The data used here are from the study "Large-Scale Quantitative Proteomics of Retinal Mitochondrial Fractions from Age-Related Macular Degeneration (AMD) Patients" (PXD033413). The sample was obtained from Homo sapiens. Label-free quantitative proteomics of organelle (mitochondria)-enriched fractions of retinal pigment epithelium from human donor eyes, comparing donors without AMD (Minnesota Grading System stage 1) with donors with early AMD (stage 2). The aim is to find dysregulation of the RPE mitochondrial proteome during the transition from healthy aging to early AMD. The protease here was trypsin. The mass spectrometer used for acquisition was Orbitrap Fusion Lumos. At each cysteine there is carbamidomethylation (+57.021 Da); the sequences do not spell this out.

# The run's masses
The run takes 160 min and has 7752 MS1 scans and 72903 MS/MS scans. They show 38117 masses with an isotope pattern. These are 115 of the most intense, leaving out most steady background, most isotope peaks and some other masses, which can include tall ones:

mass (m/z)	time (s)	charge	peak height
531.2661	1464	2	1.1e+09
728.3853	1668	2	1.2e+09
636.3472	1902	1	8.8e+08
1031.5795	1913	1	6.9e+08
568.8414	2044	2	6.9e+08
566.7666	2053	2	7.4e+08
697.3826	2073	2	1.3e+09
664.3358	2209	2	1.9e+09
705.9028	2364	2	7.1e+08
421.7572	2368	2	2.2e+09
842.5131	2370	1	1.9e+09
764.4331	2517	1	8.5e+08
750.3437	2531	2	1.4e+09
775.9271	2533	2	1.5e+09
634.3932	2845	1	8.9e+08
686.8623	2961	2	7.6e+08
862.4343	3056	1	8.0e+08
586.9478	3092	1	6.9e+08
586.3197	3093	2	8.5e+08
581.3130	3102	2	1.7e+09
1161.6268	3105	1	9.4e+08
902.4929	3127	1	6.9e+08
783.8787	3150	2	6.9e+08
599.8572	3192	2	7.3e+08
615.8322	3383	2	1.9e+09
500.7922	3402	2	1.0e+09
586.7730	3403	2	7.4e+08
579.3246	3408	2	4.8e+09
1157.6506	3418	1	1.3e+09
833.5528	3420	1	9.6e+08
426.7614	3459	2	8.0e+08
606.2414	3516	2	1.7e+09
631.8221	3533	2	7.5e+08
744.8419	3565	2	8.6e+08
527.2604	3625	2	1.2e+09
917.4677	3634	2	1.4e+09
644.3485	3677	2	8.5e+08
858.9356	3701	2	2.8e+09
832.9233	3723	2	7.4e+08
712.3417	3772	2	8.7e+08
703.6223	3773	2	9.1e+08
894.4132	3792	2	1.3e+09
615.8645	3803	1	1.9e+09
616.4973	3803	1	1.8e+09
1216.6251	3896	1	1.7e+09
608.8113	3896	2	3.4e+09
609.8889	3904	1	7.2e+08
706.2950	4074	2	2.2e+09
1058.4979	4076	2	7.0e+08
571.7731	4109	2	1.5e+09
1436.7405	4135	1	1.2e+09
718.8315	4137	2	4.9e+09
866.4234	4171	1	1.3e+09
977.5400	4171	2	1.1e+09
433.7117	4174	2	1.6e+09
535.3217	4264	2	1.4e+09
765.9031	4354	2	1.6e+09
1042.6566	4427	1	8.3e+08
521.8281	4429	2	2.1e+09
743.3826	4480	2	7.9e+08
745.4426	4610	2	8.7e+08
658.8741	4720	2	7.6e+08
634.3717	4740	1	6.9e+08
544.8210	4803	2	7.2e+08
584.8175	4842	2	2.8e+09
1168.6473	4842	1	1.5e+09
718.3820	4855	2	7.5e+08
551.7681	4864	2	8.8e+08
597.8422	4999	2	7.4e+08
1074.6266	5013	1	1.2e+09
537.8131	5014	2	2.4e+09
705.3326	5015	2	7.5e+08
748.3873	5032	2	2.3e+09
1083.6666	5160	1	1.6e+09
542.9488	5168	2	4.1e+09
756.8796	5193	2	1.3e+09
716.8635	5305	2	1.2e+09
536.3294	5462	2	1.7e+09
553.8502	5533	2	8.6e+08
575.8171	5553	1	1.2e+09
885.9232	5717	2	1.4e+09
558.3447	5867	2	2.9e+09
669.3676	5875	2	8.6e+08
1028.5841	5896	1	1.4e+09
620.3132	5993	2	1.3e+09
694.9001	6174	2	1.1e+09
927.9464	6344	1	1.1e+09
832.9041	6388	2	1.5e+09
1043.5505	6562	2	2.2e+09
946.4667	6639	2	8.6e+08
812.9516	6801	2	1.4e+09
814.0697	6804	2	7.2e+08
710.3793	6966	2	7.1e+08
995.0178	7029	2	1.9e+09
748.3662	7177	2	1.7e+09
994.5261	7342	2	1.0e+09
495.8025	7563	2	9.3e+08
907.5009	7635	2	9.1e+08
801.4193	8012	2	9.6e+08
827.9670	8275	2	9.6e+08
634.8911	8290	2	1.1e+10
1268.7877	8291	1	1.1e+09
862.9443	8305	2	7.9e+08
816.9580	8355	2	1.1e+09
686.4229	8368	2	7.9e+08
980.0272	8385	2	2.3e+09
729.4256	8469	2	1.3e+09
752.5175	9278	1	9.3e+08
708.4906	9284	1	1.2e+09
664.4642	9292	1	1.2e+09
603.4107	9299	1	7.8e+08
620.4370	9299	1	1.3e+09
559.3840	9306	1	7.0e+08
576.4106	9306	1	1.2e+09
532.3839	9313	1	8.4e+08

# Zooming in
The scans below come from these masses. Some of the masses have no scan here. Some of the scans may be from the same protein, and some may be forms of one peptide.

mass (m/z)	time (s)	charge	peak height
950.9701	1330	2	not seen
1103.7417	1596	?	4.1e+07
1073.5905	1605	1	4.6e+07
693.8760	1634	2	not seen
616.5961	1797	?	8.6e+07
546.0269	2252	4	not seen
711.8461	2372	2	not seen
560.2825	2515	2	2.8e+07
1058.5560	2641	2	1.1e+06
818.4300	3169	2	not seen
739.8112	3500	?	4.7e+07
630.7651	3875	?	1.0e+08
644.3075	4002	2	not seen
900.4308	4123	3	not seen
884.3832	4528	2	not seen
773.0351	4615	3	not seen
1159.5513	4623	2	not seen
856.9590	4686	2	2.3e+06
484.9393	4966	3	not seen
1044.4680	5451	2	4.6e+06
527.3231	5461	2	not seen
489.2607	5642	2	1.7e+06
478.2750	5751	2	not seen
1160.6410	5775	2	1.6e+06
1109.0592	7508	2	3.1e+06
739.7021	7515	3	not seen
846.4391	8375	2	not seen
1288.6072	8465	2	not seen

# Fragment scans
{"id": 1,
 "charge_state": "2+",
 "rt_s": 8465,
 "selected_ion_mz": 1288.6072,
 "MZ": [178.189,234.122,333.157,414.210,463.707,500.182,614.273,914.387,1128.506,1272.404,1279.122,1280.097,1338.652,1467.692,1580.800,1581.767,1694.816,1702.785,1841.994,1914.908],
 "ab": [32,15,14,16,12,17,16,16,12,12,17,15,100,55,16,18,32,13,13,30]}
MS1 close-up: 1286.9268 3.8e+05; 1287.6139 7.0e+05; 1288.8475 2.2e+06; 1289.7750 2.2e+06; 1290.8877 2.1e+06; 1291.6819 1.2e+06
Peptide: NFADTLGYNIEPIMLYQDMTAR - 90%
Protein: von Willebrand factor A domain-containing protein 8 (VWA8, A3KMH1)
Explained peaks:
234.122: a2
333.157: b3
1128.506: y9
1280.097: prec-NH3^2
1338.652: y11
1467.692: y12
1580.800: y13
1694.816: y14
1914.908: y16

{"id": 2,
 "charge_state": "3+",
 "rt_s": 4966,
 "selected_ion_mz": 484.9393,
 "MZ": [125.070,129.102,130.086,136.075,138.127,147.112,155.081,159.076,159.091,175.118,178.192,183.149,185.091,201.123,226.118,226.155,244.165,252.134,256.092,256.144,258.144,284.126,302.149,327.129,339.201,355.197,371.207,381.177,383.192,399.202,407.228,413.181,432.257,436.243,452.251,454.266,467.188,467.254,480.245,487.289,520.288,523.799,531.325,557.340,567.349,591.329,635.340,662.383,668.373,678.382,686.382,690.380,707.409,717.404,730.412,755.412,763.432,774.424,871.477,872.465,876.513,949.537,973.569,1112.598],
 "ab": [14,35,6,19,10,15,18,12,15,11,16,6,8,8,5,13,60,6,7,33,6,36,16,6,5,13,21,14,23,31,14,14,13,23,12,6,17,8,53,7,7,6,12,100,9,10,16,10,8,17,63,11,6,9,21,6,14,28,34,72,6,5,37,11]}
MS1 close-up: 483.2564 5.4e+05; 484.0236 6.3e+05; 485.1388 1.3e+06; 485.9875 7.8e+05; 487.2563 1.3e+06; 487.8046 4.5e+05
Peptide: PPGEVPLKDIYPK - 99%
Protein: von Willebrand factor A domain-containing protein 8 (VWA8, A3KMH1)
Explained peaks:
129.102: y1-H2O
130.086: y1-NH3
136.075: Y immonium
147.112: y1
226.155: y2-H2O
244.165: y2
252.134: b3
381.177: b4
383.192: PGEV internal
407.228: y3
452.251: a5
454.266: PLKD internal
467.254: b9^2
480.245: b5
487.289: y8^2
523.799: b10^2
567.349: PLKDI internal
635.340: y5
662.383: a7
678.382: y12^2
690.380: b7
730.412: PLKDIY internal
763.432: y6
876.513: y7
973.569: y8

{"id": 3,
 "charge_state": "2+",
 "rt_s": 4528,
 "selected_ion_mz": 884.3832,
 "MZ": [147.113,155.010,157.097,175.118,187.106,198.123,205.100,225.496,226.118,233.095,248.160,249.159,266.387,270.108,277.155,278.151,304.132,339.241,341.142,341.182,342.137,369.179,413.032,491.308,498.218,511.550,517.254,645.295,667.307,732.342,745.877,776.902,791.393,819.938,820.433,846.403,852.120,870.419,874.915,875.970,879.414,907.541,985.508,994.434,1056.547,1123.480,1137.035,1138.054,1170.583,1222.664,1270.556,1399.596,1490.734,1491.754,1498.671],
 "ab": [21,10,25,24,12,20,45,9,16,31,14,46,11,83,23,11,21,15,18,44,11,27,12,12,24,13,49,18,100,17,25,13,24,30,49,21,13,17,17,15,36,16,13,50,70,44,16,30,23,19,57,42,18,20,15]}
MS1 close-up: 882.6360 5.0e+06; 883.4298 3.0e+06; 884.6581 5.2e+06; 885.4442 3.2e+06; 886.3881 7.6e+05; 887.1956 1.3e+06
Peptide: PGDVEFEDFSQPMNR - 99%
Protein: Cdc42-interacting protein 4 (TRIP10, Q15642)
Explained peaks:
175.118: y1
270.108: b3
341.182: a4
369.179: b4
498.218: b5
517.254: y4
645.295: b6
732.342: y6
879.414: y7
994.434: y8
1123.480: y9
1270.556: y10
1399.596: y11
1498.671: y12

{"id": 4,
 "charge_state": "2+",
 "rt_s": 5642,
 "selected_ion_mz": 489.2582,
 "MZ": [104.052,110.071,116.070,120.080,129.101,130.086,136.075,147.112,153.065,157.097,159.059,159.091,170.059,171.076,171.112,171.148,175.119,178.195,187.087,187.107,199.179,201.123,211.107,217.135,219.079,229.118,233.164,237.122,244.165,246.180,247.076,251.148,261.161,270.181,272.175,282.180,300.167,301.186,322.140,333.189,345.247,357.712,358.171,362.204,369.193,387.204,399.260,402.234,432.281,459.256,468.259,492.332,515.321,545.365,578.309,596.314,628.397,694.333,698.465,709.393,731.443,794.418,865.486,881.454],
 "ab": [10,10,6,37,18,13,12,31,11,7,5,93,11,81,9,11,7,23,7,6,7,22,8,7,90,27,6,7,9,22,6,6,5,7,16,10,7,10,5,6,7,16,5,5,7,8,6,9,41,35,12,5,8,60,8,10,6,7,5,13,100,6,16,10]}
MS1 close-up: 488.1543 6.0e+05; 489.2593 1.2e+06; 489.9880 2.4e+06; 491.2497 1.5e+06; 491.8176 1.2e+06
Peptide: DMWLSVVK - 99%
Protein: Monoacylglycerol lipase ABHD6 (ABHD6, Q9BV23)
Explained peaks:
104.052: M immonium
129.101: y1-H2O
130.086: y1-NH3
147.112: y1
159.091: W immonium
187.107: SV internal
201.123: LS internal
219.079: a2
246.180: y2
247.076: b2
345.247: y3
357.712: y6-NH3^2
369.193: WLS-H2O internal
387.204: WLS internal
399.260: LSVV internal
432.281: y4
545.365: y5
731.443: y6

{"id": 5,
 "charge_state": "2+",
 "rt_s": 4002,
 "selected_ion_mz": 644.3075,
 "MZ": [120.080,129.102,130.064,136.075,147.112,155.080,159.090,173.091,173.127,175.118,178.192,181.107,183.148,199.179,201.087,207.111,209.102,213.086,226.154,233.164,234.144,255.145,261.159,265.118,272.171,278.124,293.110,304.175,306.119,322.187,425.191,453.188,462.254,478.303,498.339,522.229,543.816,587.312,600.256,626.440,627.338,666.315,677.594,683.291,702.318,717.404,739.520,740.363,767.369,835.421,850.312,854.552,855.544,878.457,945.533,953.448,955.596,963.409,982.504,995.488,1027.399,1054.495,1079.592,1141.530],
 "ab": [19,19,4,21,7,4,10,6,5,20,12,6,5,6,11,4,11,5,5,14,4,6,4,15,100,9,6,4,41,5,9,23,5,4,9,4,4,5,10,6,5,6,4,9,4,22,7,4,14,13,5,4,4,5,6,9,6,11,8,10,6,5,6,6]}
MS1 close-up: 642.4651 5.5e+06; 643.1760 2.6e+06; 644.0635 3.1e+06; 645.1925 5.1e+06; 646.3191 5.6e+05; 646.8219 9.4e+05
Peptide: AN(-nh3)HFFTVTDPR - 70%; else other - 30%
Protein: Sideroflexin-1 (SFXN1, Q9H9B4), if the peptide is right
Explained peaks:
120.080: F immonium
175.118: y1
213.086: DP internal
255.145: y2-NH3
272.171: y2
278.124: a3
306.119: b3
425.191: a4
453.188: b4
587.312: y5
600.256: b5
683.291: b6-H2O
835.421: y7
982.504: y8

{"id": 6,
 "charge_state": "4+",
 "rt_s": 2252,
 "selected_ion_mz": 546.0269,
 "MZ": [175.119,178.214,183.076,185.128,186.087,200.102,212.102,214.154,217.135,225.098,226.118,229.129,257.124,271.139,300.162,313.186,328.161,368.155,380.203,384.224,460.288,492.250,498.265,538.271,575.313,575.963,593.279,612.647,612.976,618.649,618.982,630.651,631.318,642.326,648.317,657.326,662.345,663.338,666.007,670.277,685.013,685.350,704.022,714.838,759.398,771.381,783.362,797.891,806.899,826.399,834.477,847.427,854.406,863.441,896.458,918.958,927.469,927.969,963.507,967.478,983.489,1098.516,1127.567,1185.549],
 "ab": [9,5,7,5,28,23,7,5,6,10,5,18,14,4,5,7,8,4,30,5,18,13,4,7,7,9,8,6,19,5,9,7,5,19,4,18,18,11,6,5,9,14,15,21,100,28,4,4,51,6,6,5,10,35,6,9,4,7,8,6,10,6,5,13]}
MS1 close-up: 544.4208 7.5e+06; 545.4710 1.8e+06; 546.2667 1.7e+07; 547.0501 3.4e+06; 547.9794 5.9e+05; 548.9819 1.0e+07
Peptide: unassigned

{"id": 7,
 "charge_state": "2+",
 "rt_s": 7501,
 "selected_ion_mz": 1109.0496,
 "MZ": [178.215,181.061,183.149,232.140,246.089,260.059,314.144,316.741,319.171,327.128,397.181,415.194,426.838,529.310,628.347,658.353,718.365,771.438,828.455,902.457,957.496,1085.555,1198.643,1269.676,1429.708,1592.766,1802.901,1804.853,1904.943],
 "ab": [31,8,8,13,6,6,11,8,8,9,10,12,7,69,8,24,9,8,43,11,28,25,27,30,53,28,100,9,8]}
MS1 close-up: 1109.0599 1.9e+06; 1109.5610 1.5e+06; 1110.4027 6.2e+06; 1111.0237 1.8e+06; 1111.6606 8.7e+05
Peptide: GGAQTPLYCALQEGIEPLSGR - 99%
Protein: Dehydrogenase/reductase SDR family member 13 (DHRS13, Q6UX07)
Explained peaks:
232.140: y2
314.144: b4
319.171: y3
397.181: b5-H2O
415.194: b5
529.310: y5
658.353: y6
771.438: y7
828.455: y8
957.496: y9
1085.555: y10
1198.643: y11
1269.676: y12
1429.708: y13
1592.766: y14
1802.901: y16

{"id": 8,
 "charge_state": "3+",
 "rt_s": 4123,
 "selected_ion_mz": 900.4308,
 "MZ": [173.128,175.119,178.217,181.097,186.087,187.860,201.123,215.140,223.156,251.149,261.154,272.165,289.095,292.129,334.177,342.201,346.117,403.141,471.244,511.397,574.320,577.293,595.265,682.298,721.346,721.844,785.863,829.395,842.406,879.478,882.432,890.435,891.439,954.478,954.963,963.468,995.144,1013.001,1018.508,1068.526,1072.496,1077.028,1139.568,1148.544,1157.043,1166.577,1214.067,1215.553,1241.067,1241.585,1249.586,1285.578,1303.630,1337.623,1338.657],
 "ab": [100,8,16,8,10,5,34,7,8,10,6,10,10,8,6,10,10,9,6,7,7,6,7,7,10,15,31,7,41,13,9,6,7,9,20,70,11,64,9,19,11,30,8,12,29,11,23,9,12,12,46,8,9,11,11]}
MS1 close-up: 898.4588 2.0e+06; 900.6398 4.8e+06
Peptide: SIANCQVELLENCGHSVVMERPR with an M+1 precursor - 99%
Protein: Monoacylglycerol lipase ABHD6 (ABHD6, Q9BV23)
Explained peaks:
173.128: a2
175.119: y1
186.087: AN internal
201.123: b2
272.165: b3
289.095: CQ internal
342.201: VEL internal
346.117: ANC internal
403.141: NCQ internal
721.346: y12^2
721.844: y12^2 13C
785.863: y13^2
842.406: y14^2
890.435: y15-NH3^2
954.963: y16-NH3^2
963.468: y16^2
1013.001: y17^2
1068.526: y18-NH3^2
1077.028: y18^2
1148.544: y19-NH3^2
1157.043: y19^2
1214.067: b21^2
1241.067: y21-NH3^2
1249.586: y21^2

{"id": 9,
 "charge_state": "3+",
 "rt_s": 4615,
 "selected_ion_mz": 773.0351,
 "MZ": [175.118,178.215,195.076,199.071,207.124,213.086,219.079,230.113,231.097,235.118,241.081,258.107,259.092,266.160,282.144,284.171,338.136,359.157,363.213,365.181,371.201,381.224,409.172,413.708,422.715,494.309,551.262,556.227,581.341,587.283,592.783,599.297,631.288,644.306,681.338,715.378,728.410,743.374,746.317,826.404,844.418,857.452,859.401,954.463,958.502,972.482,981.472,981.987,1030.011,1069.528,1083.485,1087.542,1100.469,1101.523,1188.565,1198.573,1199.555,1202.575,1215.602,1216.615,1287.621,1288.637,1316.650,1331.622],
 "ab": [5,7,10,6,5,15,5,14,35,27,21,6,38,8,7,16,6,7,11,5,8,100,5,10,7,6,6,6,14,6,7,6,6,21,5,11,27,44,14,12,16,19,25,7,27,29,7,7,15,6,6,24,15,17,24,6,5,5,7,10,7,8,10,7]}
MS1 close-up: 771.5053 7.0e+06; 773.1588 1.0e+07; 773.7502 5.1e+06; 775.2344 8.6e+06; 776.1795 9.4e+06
Peptide: EEPPSTGFGVTQETEFSIPHK - 99%
Protein: von Willebrand factor A domain-containing protein 8 (VWA8, A3KMH1)
Explained peaks:
207.124: PH-CO internal
230.113: TQ internal
231.097: a2
235.118: PH internal
241.081: b2-H2O
258.107: QE internal
259.092: b2
266.160: y2-H2O
282.144: PPS internal
284.171: y2
338.136: b3-H2O
359.157: TQE internal
363.213: y3-H2O
381.224: y3
494.309: y4
581.341: y5
587.283: PPSTGF internal
599.297: y10-H2O^2
728.410: y6
857.452: y7
958.502: y8
972.482: y18-H2O^2
1030.011: y19^2
1069.528: y9-H2O
1087.542: y9
1198.573: y10-NH3
1215.602: y10
1216.615: y10 13C
1316.650: y11

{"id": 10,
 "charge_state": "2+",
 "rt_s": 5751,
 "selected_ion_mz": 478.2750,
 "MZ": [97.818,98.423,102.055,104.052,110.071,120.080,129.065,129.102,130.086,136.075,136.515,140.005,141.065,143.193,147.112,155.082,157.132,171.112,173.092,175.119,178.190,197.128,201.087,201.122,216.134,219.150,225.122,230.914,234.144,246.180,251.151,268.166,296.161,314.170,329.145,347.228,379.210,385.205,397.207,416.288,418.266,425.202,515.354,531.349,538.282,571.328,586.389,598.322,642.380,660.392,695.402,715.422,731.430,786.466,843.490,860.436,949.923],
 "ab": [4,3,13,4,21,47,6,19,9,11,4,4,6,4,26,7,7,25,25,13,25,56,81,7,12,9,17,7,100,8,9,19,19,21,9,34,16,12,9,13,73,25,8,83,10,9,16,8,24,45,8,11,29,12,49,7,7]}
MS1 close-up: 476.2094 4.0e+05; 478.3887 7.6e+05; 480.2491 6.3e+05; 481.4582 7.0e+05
Peptide: (pyro)-QLAELAISK - 99%
Protein: Coatomer subunit beta' (COPB2, P35606)
Explained peaks:
102.055: E immonium
129.102: y1-H2O
130.086: y1-NH3
147.112: y1
173.092: AE-CO internal
197.128: a2
201.087: AE internal
201.122: y4-NH3^2
216.134: y2-H2O
225.122: b2
234.144: y2
268.166: a3
296.161: b3
314.170: LAE internal
347.228: y3
385.205: AELA internal
397.207: a4
418.266: y4
425.202: b4
531.349: y5
538.282: b5
642.380: y6-H2O
660.392: y6
731.430: y7

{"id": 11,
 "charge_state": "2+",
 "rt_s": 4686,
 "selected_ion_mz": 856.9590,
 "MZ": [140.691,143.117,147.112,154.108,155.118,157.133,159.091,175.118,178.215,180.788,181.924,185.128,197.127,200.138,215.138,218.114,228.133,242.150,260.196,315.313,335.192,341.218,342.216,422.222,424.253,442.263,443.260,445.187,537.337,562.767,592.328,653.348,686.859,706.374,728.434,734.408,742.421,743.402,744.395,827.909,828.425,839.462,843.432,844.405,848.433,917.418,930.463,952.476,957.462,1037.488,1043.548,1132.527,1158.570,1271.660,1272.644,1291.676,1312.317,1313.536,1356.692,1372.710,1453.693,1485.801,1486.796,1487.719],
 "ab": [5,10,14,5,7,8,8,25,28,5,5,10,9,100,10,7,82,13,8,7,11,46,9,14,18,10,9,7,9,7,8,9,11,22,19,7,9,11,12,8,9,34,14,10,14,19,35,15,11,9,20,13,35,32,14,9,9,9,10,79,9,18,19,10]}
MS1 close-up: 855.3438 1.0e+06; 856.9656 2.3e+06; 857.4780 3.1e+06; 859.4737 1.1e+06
Peptide: NLITLDLSHNGLSSTK - 99%
Protein: Toll-like receptor 3 (TLR3, O15455)
Explained peaks:
147.112: y1
197.127: IT-H2O internal
200.138: a2
215.138: IT internal
228.133: b2
335.192: y3
341.218: b3
422.222: y4
424.253: b4-H2O
442.263: b4
537.337: b5-H2O
592.328: y6
653.348: b6-NH3
686.859: y13^2
706.374: y7
743.402: y14^2
843.432: y8
848.433: prec-NH3^2
930.463: y9
1043.548: y10
1158.570: y11
1271.660: y12
1291.676: b12
1372.710: y13
1485.801: y14
1486.796: y14 13C

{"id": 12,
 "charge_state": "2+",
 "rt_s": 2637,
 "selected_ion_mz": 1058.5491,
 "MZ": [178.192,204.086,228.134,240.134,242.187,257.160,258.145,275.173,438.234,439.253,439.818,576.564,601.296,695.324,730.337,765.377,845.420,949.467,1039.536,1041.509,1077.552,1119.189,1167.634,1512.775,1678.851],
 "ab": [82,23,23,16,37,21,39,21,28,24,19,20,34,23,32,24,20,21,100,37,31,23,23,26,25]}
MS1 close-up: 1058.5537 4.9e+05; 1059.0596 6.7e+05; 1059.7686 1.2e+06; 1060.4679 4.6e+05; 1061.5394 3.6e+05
Peptide: LKAYEDQTKPVLEYYQK - 90%
Protein: GTP:AMP phosphotransferase AK3, mitochondrial (AK3, Q9UIJ7)
Explained peaks:
242.187: b2
257.160: y2-H2O
258.145: y2-NH3
275.173: y2
438.234: y3
439.253: PVLE internal
601.296: y4
730.337: y5
765.377: PVLEYY internal
949.467: b8
1039.536: y8
1077.552: b9
1167.634: y9
1678.851: b14

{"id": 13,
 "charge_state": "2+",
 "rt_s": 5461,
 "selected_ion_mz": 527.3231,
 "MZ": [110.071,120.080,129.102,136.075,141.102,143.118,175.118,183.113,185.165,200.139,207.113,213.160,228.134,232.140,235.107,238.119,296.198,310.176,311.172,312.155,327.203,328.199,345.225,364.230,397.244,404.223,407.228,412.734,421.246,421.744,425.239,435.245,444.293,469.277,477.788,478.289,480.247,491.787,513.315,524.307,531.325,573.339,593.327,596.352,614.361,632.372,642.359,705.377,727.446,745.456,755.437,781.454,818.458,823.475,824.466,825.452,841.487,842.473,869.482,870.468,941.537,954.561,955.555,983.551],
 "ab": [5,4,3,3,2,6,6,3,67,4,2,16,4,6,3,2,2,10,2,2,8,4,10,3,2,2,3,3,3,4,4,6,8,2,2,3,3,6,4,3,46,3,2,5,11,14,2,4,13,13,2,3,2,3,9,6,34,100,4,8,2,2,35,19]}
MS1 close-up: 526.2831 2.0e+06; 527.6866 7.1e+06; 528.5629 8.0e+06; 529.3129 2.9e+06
Peptide: VLLQSHTKK - 90%
Protein: Leucine-rich repeat-containing protein 66 (LRRC66, Q68CR7)
Explained peaks:
110.071: H immonium
129.102: y1-H2O
185.165: a2
213.160: b2
412.734: y7-NH3^2
421.246: y7^2
469.277: y8-NH3^2
477.788: y8^2
513.315: y4
524.307: b5-NH3
823.475: y7-H2O
824.466: y7-NH3
841.487: y7
954.561: y8

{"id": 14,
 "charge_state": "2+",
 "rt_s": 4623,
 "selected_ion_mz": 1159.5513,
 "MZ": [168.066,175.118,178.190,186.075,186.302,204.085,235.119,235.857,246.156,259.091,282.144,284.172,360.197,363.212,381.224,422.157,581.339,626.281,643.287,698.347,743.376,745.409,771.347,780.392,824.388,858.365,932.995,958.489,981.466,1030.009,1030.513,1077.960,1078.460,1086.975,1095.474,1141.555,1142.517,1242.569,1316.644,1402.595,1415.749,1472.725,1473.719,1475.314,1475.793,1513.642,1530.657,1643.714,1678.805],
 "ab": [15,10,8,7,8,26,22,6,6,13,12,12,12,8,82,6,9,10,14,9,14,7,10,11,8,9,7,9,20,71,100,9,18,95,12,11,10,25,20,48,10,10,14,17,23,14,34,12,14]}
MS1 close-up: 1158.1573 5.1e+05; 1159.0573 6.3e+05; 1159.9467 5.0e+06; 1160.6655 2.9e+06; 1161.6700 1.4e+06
Peptide: EEPPSTGFGVTQETEFSIPHK with an M+1 precursor - 90%
Protein: von Willebrand factor A domain-containing protein 8 (VWA8, A3KMH1)
Explained peaks:
259.091: b2
282.144: PPS internal
284.172: y2
363.212: y3-H2O
381.224: y3
581.339: y5
958.489: y8
981.466: y18^2
1030.009: y19^2
1030.513: y19^2 13C
1316.644: y11
1472.725: y13
1473.719: y13 13C

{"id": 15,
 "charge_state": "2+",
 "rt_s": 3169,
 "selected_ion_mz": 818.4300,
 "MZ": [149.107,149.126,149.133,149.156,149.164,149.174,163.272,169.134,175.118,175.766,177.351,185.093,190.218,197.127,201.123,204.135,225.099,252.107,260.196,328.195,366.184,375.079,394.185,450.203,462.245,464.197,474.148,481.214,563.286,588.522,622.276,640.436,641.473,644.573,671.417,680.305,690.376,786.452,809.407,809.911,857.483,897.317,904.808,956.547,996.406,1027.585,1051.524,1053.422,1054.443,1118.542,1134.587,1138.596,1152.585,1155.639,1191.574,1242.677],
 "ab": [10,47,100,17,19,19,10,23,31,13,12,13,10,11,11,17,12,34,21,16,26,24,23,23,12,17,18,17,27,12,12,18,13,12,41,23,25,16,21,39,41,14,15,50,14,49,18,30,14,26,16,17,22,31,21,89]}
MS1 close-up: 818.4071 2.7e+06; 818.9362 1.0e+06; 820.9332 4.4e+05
Peptide: AGQHSQAVADLQAALR - 99%
Protein: Superkiller complex protein 3 (SKIC3, Q6PGP7)
Explained peaks:
175.118: y1
366.184: a4
394.185: b4
481.214: b5
671.417: y6
680.305: b7
690.376: y13^2
786.452: y7
809.911: prec-NH3^2
857.483: y8
956.547: y9
1027.585: y10
1155.639: y11
1242.677: y12

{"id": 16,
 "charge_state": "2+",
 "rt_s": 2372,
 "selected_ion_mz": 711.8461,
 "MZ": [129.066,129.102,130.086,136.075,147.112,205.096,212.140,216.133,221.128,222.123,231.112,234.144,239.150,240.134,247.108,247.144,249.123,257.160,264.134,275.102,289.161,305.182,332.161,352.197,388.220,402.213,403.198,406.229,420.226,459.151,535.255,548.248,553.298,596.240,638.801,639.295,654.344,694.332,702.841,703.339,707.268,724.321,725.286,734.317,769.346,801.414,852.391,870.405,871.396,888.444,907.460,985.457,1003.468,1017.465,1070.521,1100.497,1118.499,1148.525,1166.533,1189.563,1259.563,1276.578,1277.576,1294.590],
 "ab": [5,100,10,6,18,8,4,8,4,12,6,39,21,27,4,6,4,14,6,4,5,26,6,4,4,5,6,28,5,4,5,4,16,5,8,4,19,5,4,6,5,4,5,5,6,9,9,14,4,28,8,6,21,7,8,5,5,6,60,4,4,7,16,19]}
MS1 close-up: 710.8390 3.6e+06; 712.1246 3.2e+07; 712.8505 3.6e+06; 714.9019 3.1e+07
Peptide: KQYDSFTFTASK - 99%
Protein: Transmembrane emp24 domain-containing protein 7 (TMED7, Q9Y3B3) (or a close relative)
Explained peaks:
129.102: y1-H2O
130.086: y1-NH3
136.075: Y immonium
147.112: y1
216.133: y2-H2O
221.128: FT-CO internal
231.112: FT-H2O internal
234.144: y2
239.150: b2-H2O
240.134: b2-NH3
249.123: FT internal
257.160: b2
305.182: y3
388.220: y4-H2O
402.213: b3-H2O
403.198: b3-NH3
406.229: y4
420.226: b3
535.255: b4
553.298: y5
638.801: b11^2
639.295: y11-NH3^2
654.344: y6
702.841: prec-H2O^2
703.339: prec-NH3^2
769.346: b6
801.414: y7
852.391: b7-H2O
870.405: b7
888.444: y8
985.457: y9-H2O
1003.468: y9
1017.465: b8
1100.497: b9-H2O
1118.499: b9
1148.525: y10-H2O
1166.533: y10
1189.563: b10
1259.563: b11-NH3
1276.578: b11
1277.576: y11-NH3
1294.590: y11

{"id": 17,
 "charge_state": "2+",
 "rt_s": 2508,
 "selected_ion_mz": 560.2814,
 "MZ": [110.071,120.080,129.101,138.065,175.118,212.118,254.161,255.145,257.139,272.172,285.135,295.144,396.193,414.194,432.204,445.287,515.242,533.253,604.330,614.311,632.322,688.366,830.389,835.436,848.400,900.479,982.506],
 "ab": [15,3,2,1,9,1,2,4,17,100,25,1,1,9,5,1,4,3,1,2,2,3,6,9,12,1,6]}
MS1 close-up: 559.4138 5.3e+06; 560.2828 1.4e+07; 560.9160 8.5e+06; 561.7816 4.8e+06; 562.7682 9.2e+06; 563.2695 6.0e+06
Peptide: HFFTVTDPR - 99%
Protein: Sideroflexin-1 (SFXN1, Q9H9B4) (or a close relative)
Explained peaks:
110.071: H immonium
120.080: F immonium
175.118: y1
254.161: y2-H2O
255.145: y2-NH3
257.139: a2
272.172: y2
285.135: b2
295.144: FF internal
396.193: FFT internal
414.194: b3-H2O
432.204: b3
515.242: b4-H2O
533.253: b4
604.330: a5
614.311: b5-H2O
632.322: b5
688.366: y6
830.389: b7-H2O
835.436: y7
848.400: b7
982.506: y8

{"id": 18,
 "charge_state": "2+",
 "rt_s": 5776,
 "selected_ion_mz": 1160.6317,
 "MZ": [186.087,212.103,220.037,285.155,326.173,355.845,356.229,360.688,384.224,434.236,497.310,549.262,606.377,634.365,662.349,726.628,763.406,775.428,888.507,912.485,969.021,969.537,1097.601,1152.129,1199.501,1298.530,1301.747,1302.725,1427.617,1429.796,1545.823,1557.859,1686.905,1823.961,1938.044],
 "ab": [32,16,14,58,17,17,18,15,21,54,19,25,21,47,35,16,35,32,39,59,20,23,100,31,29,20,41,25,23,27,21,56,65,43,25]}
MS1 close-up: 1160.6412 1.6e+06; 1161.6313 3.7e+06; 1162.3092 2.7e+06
Peptide: GQVVLHEQQSNVILLLDTTGR - 99%
Protein: von Willebrand factor A domain-containing protein 8 (VWA8, A3KMH1)
Explained peaks:
186.087: b2
285.155: b3
356.229: a4
384.224: b4
434.236: y4
497.310: b5
549.262: y5
634.365: b6
662.349: y6
763.406: b7
775.428: y7
888.507: y8
912.485: y16^2
969.021: y17^2
1152.129: prec-NH3^2
1301.747: y12
1429.796: y13
1545.823: b14
1557.859: y14
1686.905: y15
1823.961: y16

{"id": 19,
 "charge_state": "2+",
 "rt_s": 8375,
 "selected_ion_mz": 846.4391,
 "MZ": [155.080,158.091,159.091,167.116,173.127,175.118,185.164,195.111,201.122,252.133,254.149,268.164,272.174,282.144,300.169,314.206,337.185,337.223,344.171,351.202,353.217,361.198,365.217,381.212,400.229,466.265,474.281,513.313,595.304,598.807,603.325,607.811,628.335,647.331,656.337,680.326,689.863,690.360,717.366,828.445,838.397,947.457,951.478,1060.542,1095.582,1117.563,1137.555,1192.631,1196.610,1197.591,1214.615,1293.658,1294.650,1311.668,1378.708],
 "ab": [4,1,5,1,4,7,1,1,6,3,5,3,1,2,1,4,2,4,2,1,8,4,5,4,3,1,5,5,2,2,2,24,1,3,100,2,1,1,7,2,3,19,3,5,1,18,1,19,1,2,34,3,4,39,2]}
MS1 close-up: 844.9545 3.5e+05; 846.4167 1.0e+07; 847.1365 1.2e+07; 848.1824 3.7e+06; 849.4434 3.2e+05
Peptide: (pyro)-QGIVPPGLTENELWR - 99%
Protein: Sideroflexin-1 (SFXN1, Q9H9B4)
Explained peaks:
155.080: PG internal
158.091: y1-NH3
159.091: W immonium
167.116: PP-CO internal
175.118: y1
195.111: PP internal
252.133: PPG internal
254.149: a3
268.164: PGL internal
272.174: LW-CO internal
282.144: b3
300.169: LW internal
344.171: y2-NH3
351.202: VPPG internal
353.217: a4
361.198: y2
365.217: PPGL internal
381.212: b4
466.265: PPGLT internal
474.281: y3
595.304: PPGLTE internal
598.807: y10-H2O^2
603.325: y4
607.811: y10^2
647.331: y11-H2O^2
656.337: y11^2
717.366: y5
947.457: y7
1060.542: y8
1117.563: y9
1196.610: y10-H2O
1197.591: y10-NH3
1214.615: y10
1293.658: y11-H2O
1294.650: y11-NH3
1311.668: y11

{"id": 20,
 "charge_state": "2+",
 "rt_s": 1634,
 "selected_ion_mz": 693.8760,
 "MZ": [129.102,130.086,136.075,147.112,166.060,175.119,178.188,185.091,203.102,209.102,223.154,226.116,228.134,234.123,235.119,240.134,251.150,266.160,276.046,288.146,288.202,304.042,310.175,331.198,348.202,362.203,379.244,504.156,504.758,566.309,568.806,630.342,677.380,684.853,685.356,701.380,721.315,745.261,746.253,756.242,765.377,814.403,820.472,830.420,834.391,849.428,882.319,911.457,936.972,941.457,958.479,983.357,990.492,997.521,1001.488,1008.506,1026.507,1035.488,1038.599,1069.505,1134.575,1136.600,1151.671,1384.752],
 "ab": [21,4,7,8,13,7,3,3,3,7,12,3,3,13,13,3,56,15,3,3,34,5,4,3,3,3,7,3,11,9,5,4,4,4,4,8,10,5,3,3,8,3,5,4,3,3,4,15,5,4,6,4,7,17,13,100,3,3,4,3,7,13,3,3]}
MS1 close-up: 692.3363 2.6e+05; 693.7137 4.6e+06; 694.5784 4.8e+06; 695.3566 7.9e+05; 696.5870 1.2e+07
Peptide: LHKPPAD(-h2o)SGVDLR - 40%; else LHKPPADSGVD(-h2o)LR - 35%; else LHKPPADS(-h2o)GVDLR - 10%; else other - 15%
Protein: Monocarboxylate transporter 4 (SLC16A3, O15427)
Explained peaks (first sequence):
175.119: y1
223.154: a2
251.150: b2
266.160: HK internal
288.202: y2
362.203: b7-H2O^2
379.244: b3
504.758: y10^2
568.806: y11^2
685.356: prec-NH3^2
814.403: y8
911.457: y9
990.492: y10-H2O
1008.506: y10
1136.600: y11

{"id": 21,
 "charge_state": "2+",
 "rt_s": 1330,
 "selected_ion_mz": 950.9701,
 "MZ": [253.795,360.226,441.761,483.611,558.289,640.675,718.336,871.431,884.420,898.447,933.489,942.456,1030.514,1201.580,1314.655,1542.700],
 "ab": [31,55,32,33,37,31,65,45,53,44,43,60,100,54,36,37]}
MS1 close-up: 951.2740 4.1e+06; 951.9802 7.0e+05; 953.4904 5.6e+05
Peptide: KSQENLGNPSKNEDNVK - 90%
Protein: Protein FAM234A (FAM234A, Q9H0X4)
Explained peaks:
360.226: y3
718.336: y6
871.431: b8
942.456: prec-NH3^2
1030.514: y9
1201.580: y11
1314.655: y12

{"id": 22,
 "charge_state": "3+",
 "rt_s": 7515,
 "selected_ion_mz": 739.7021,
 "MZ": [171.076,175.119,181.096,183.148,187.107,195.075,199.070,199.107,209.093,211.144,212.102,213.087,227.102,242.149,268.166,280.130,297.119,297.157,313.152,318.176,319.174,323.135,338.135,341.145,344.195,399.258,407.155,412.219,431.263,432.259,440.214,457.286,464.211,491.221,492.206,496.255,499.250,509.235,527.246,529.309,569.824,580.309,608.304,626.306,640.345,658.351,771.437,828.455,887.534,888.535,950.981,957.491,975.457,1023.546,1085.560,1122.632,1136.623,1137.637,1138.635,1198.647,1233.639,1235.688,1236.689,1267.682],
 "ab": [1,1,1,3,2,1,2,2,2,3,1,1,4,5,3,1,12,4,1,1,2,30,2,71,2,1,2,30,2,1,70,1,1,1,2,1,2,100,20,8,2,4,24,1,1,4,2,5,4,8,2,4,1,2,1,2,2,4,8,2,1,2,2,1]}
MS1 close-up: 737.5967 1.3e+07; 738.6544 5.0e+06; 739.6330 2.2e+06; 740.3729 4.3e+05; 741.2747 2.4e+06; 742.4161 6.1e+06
The same neutral mass as scan 7, in a different charge state and at about the same time. Recurring here: scan 7's y3, y5, y6, y7, y8, y9, y10 and y11.
Peptide: GGAQTPLYCALQEGIEPLSGR - 90%
Protein: Dehydrogenase/reductase SDR family member 13 (DHRS13, Q6UX07)
Explained peaks:
175.119: y1
297.119: b4-NH3
319.174: y3
432.259: y4
529.309: y5
608.304: b7-NH3
640.345: y6-H2O
658.351: y6
771.437: y7
828.455: y8
957.491: y9
1085.560: y10
1198.647: y11

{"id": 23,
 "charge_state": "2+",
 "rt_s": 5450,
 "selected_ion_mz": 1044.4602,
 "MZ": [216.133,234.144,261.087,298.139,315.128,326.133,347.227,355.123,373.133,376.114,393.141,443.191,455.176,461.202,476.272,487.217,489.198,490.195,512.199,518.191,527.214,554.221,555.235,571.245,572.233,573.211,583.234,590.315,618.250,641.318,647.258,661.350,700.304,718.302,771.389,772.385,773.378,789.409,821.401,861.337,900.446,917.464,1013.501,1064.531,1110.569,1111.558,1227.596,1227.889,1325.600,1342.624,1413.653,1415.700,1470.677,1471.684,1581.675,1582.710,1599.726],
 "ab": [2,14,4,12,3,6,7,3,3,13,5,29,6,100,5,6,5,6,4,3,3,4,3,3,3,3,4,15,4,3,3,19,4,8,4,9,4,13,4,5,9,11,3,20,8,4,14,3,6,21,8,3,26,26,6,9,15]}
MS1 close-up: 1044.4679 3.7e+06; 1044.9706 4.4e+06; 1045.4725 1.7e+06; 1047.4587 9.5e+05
Peptide: (pyro)-QSKTSCADMQKM(ox)LFEER - 45%; else (pyro)-QSKTSCADM(ox)QKMLFEER - 15%; else other - 40%
Protein: Chromosome-associated kinesin KIF4A (KIF4A, O95239), if the peptide is right
Explained peaks (first sequence):
861.337: b8
1227.596: y9
1325.600: y10-NH3
1342.624: y10
1413.653: y11

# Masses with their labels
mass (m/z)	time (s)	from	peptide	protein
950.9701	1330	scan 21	KSQENLGNPSKNEDNVK	FAM234A
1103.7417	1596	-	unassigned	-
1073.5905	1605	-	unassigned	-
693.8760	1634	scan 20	LHKPPAD(-h2o)SGVDLR (site uncertain)	SLC16A3
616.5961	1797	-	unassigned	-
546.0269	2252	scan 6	unassigned	-
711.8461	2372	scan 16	KQYDSFTFTASK	TMED7 (or a close relative)
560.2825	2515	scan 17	HFFTVTDPR	SFXN1 (or a close relative)
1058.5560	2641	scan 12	LKAYEDQTKPVLEYYQK	AK3
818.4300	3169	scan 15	AGQHSQAVADLQAALR	SKIC3
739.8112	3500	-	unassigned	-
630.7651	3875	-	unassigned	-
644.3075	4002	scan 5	AN(-nh3)HFFTVTDPR (uncertain)	SFXN1, if the peptide is right
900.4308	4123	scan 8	SIANCQVELLENCGHSVVMERPR with an M+1 precursor	ABHD6
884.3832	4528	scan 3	PGDVEFEDFSQPMNR	TRIP10
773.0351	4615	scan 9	EEPPSTGFGVTQETEFSIPHK	VWA8
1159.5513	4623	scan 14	EEPPSTGFGVTQETEFSIPHK with an M+1 precursor	VWA8
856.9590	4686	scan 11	NLITLDLSHNGLSSTK	TLR3
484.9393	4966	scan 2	PPGEVPLKDIYPK	VWA8
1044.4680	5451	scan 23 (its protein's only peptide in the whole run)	(pyro)-QSKTSCADMQKM(ox)LFEER (only a guess)	KIF4A, if the peptide is right (rests on one peptide)
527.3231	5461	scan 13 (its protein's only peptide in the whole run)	VLLQSHTKK	LRRC66 (rests on one peptide)
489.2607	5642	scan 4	DMWLSVVK	ABHD6
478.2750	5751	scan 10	(pyro)-QLAELAISK	COPB2
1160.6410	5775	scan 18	GQVVLHEQQSNVILLLDTTGR	VWA8
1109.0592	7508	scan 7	GGAQTPLYCALQEGIEPLSGR	DHRS13
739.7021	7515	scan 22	GGAQTPLYCALQEGIEPLSGR	DHRS13
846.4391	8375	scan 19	(pyro)-QGIVPPGLTENELWR	SFXN1
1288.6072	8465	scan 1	NFADTLGYNIEPIMLYQDMTAR	VWA8

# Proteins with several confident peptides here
- Scans 1, 2, 9, 14 and 18: 4 peptides of von Willebrand factor A domain-containing protein 8 (VWA8, A3KMH1). These scans cover residues 459-480, 1180-1200, 1314-1334 and 1430-1442 of its 1905 residues.
- Scans 4 and 8: 2 peptides of Monoacylglycerol lipase ABHD6 (ABHD6, Q9BV23). These scans cover residues 85-92 and 292-314 of its 337 residues.
- Scans 17 and 19: 2 peptides of Sideroflexin-1 (SFXN1, Q9H9B4). These scans cover residues 27-35 and 56-70 of its 322 residues. 1 of the peptides could also come from a close relative. Scan 5 may belong here too.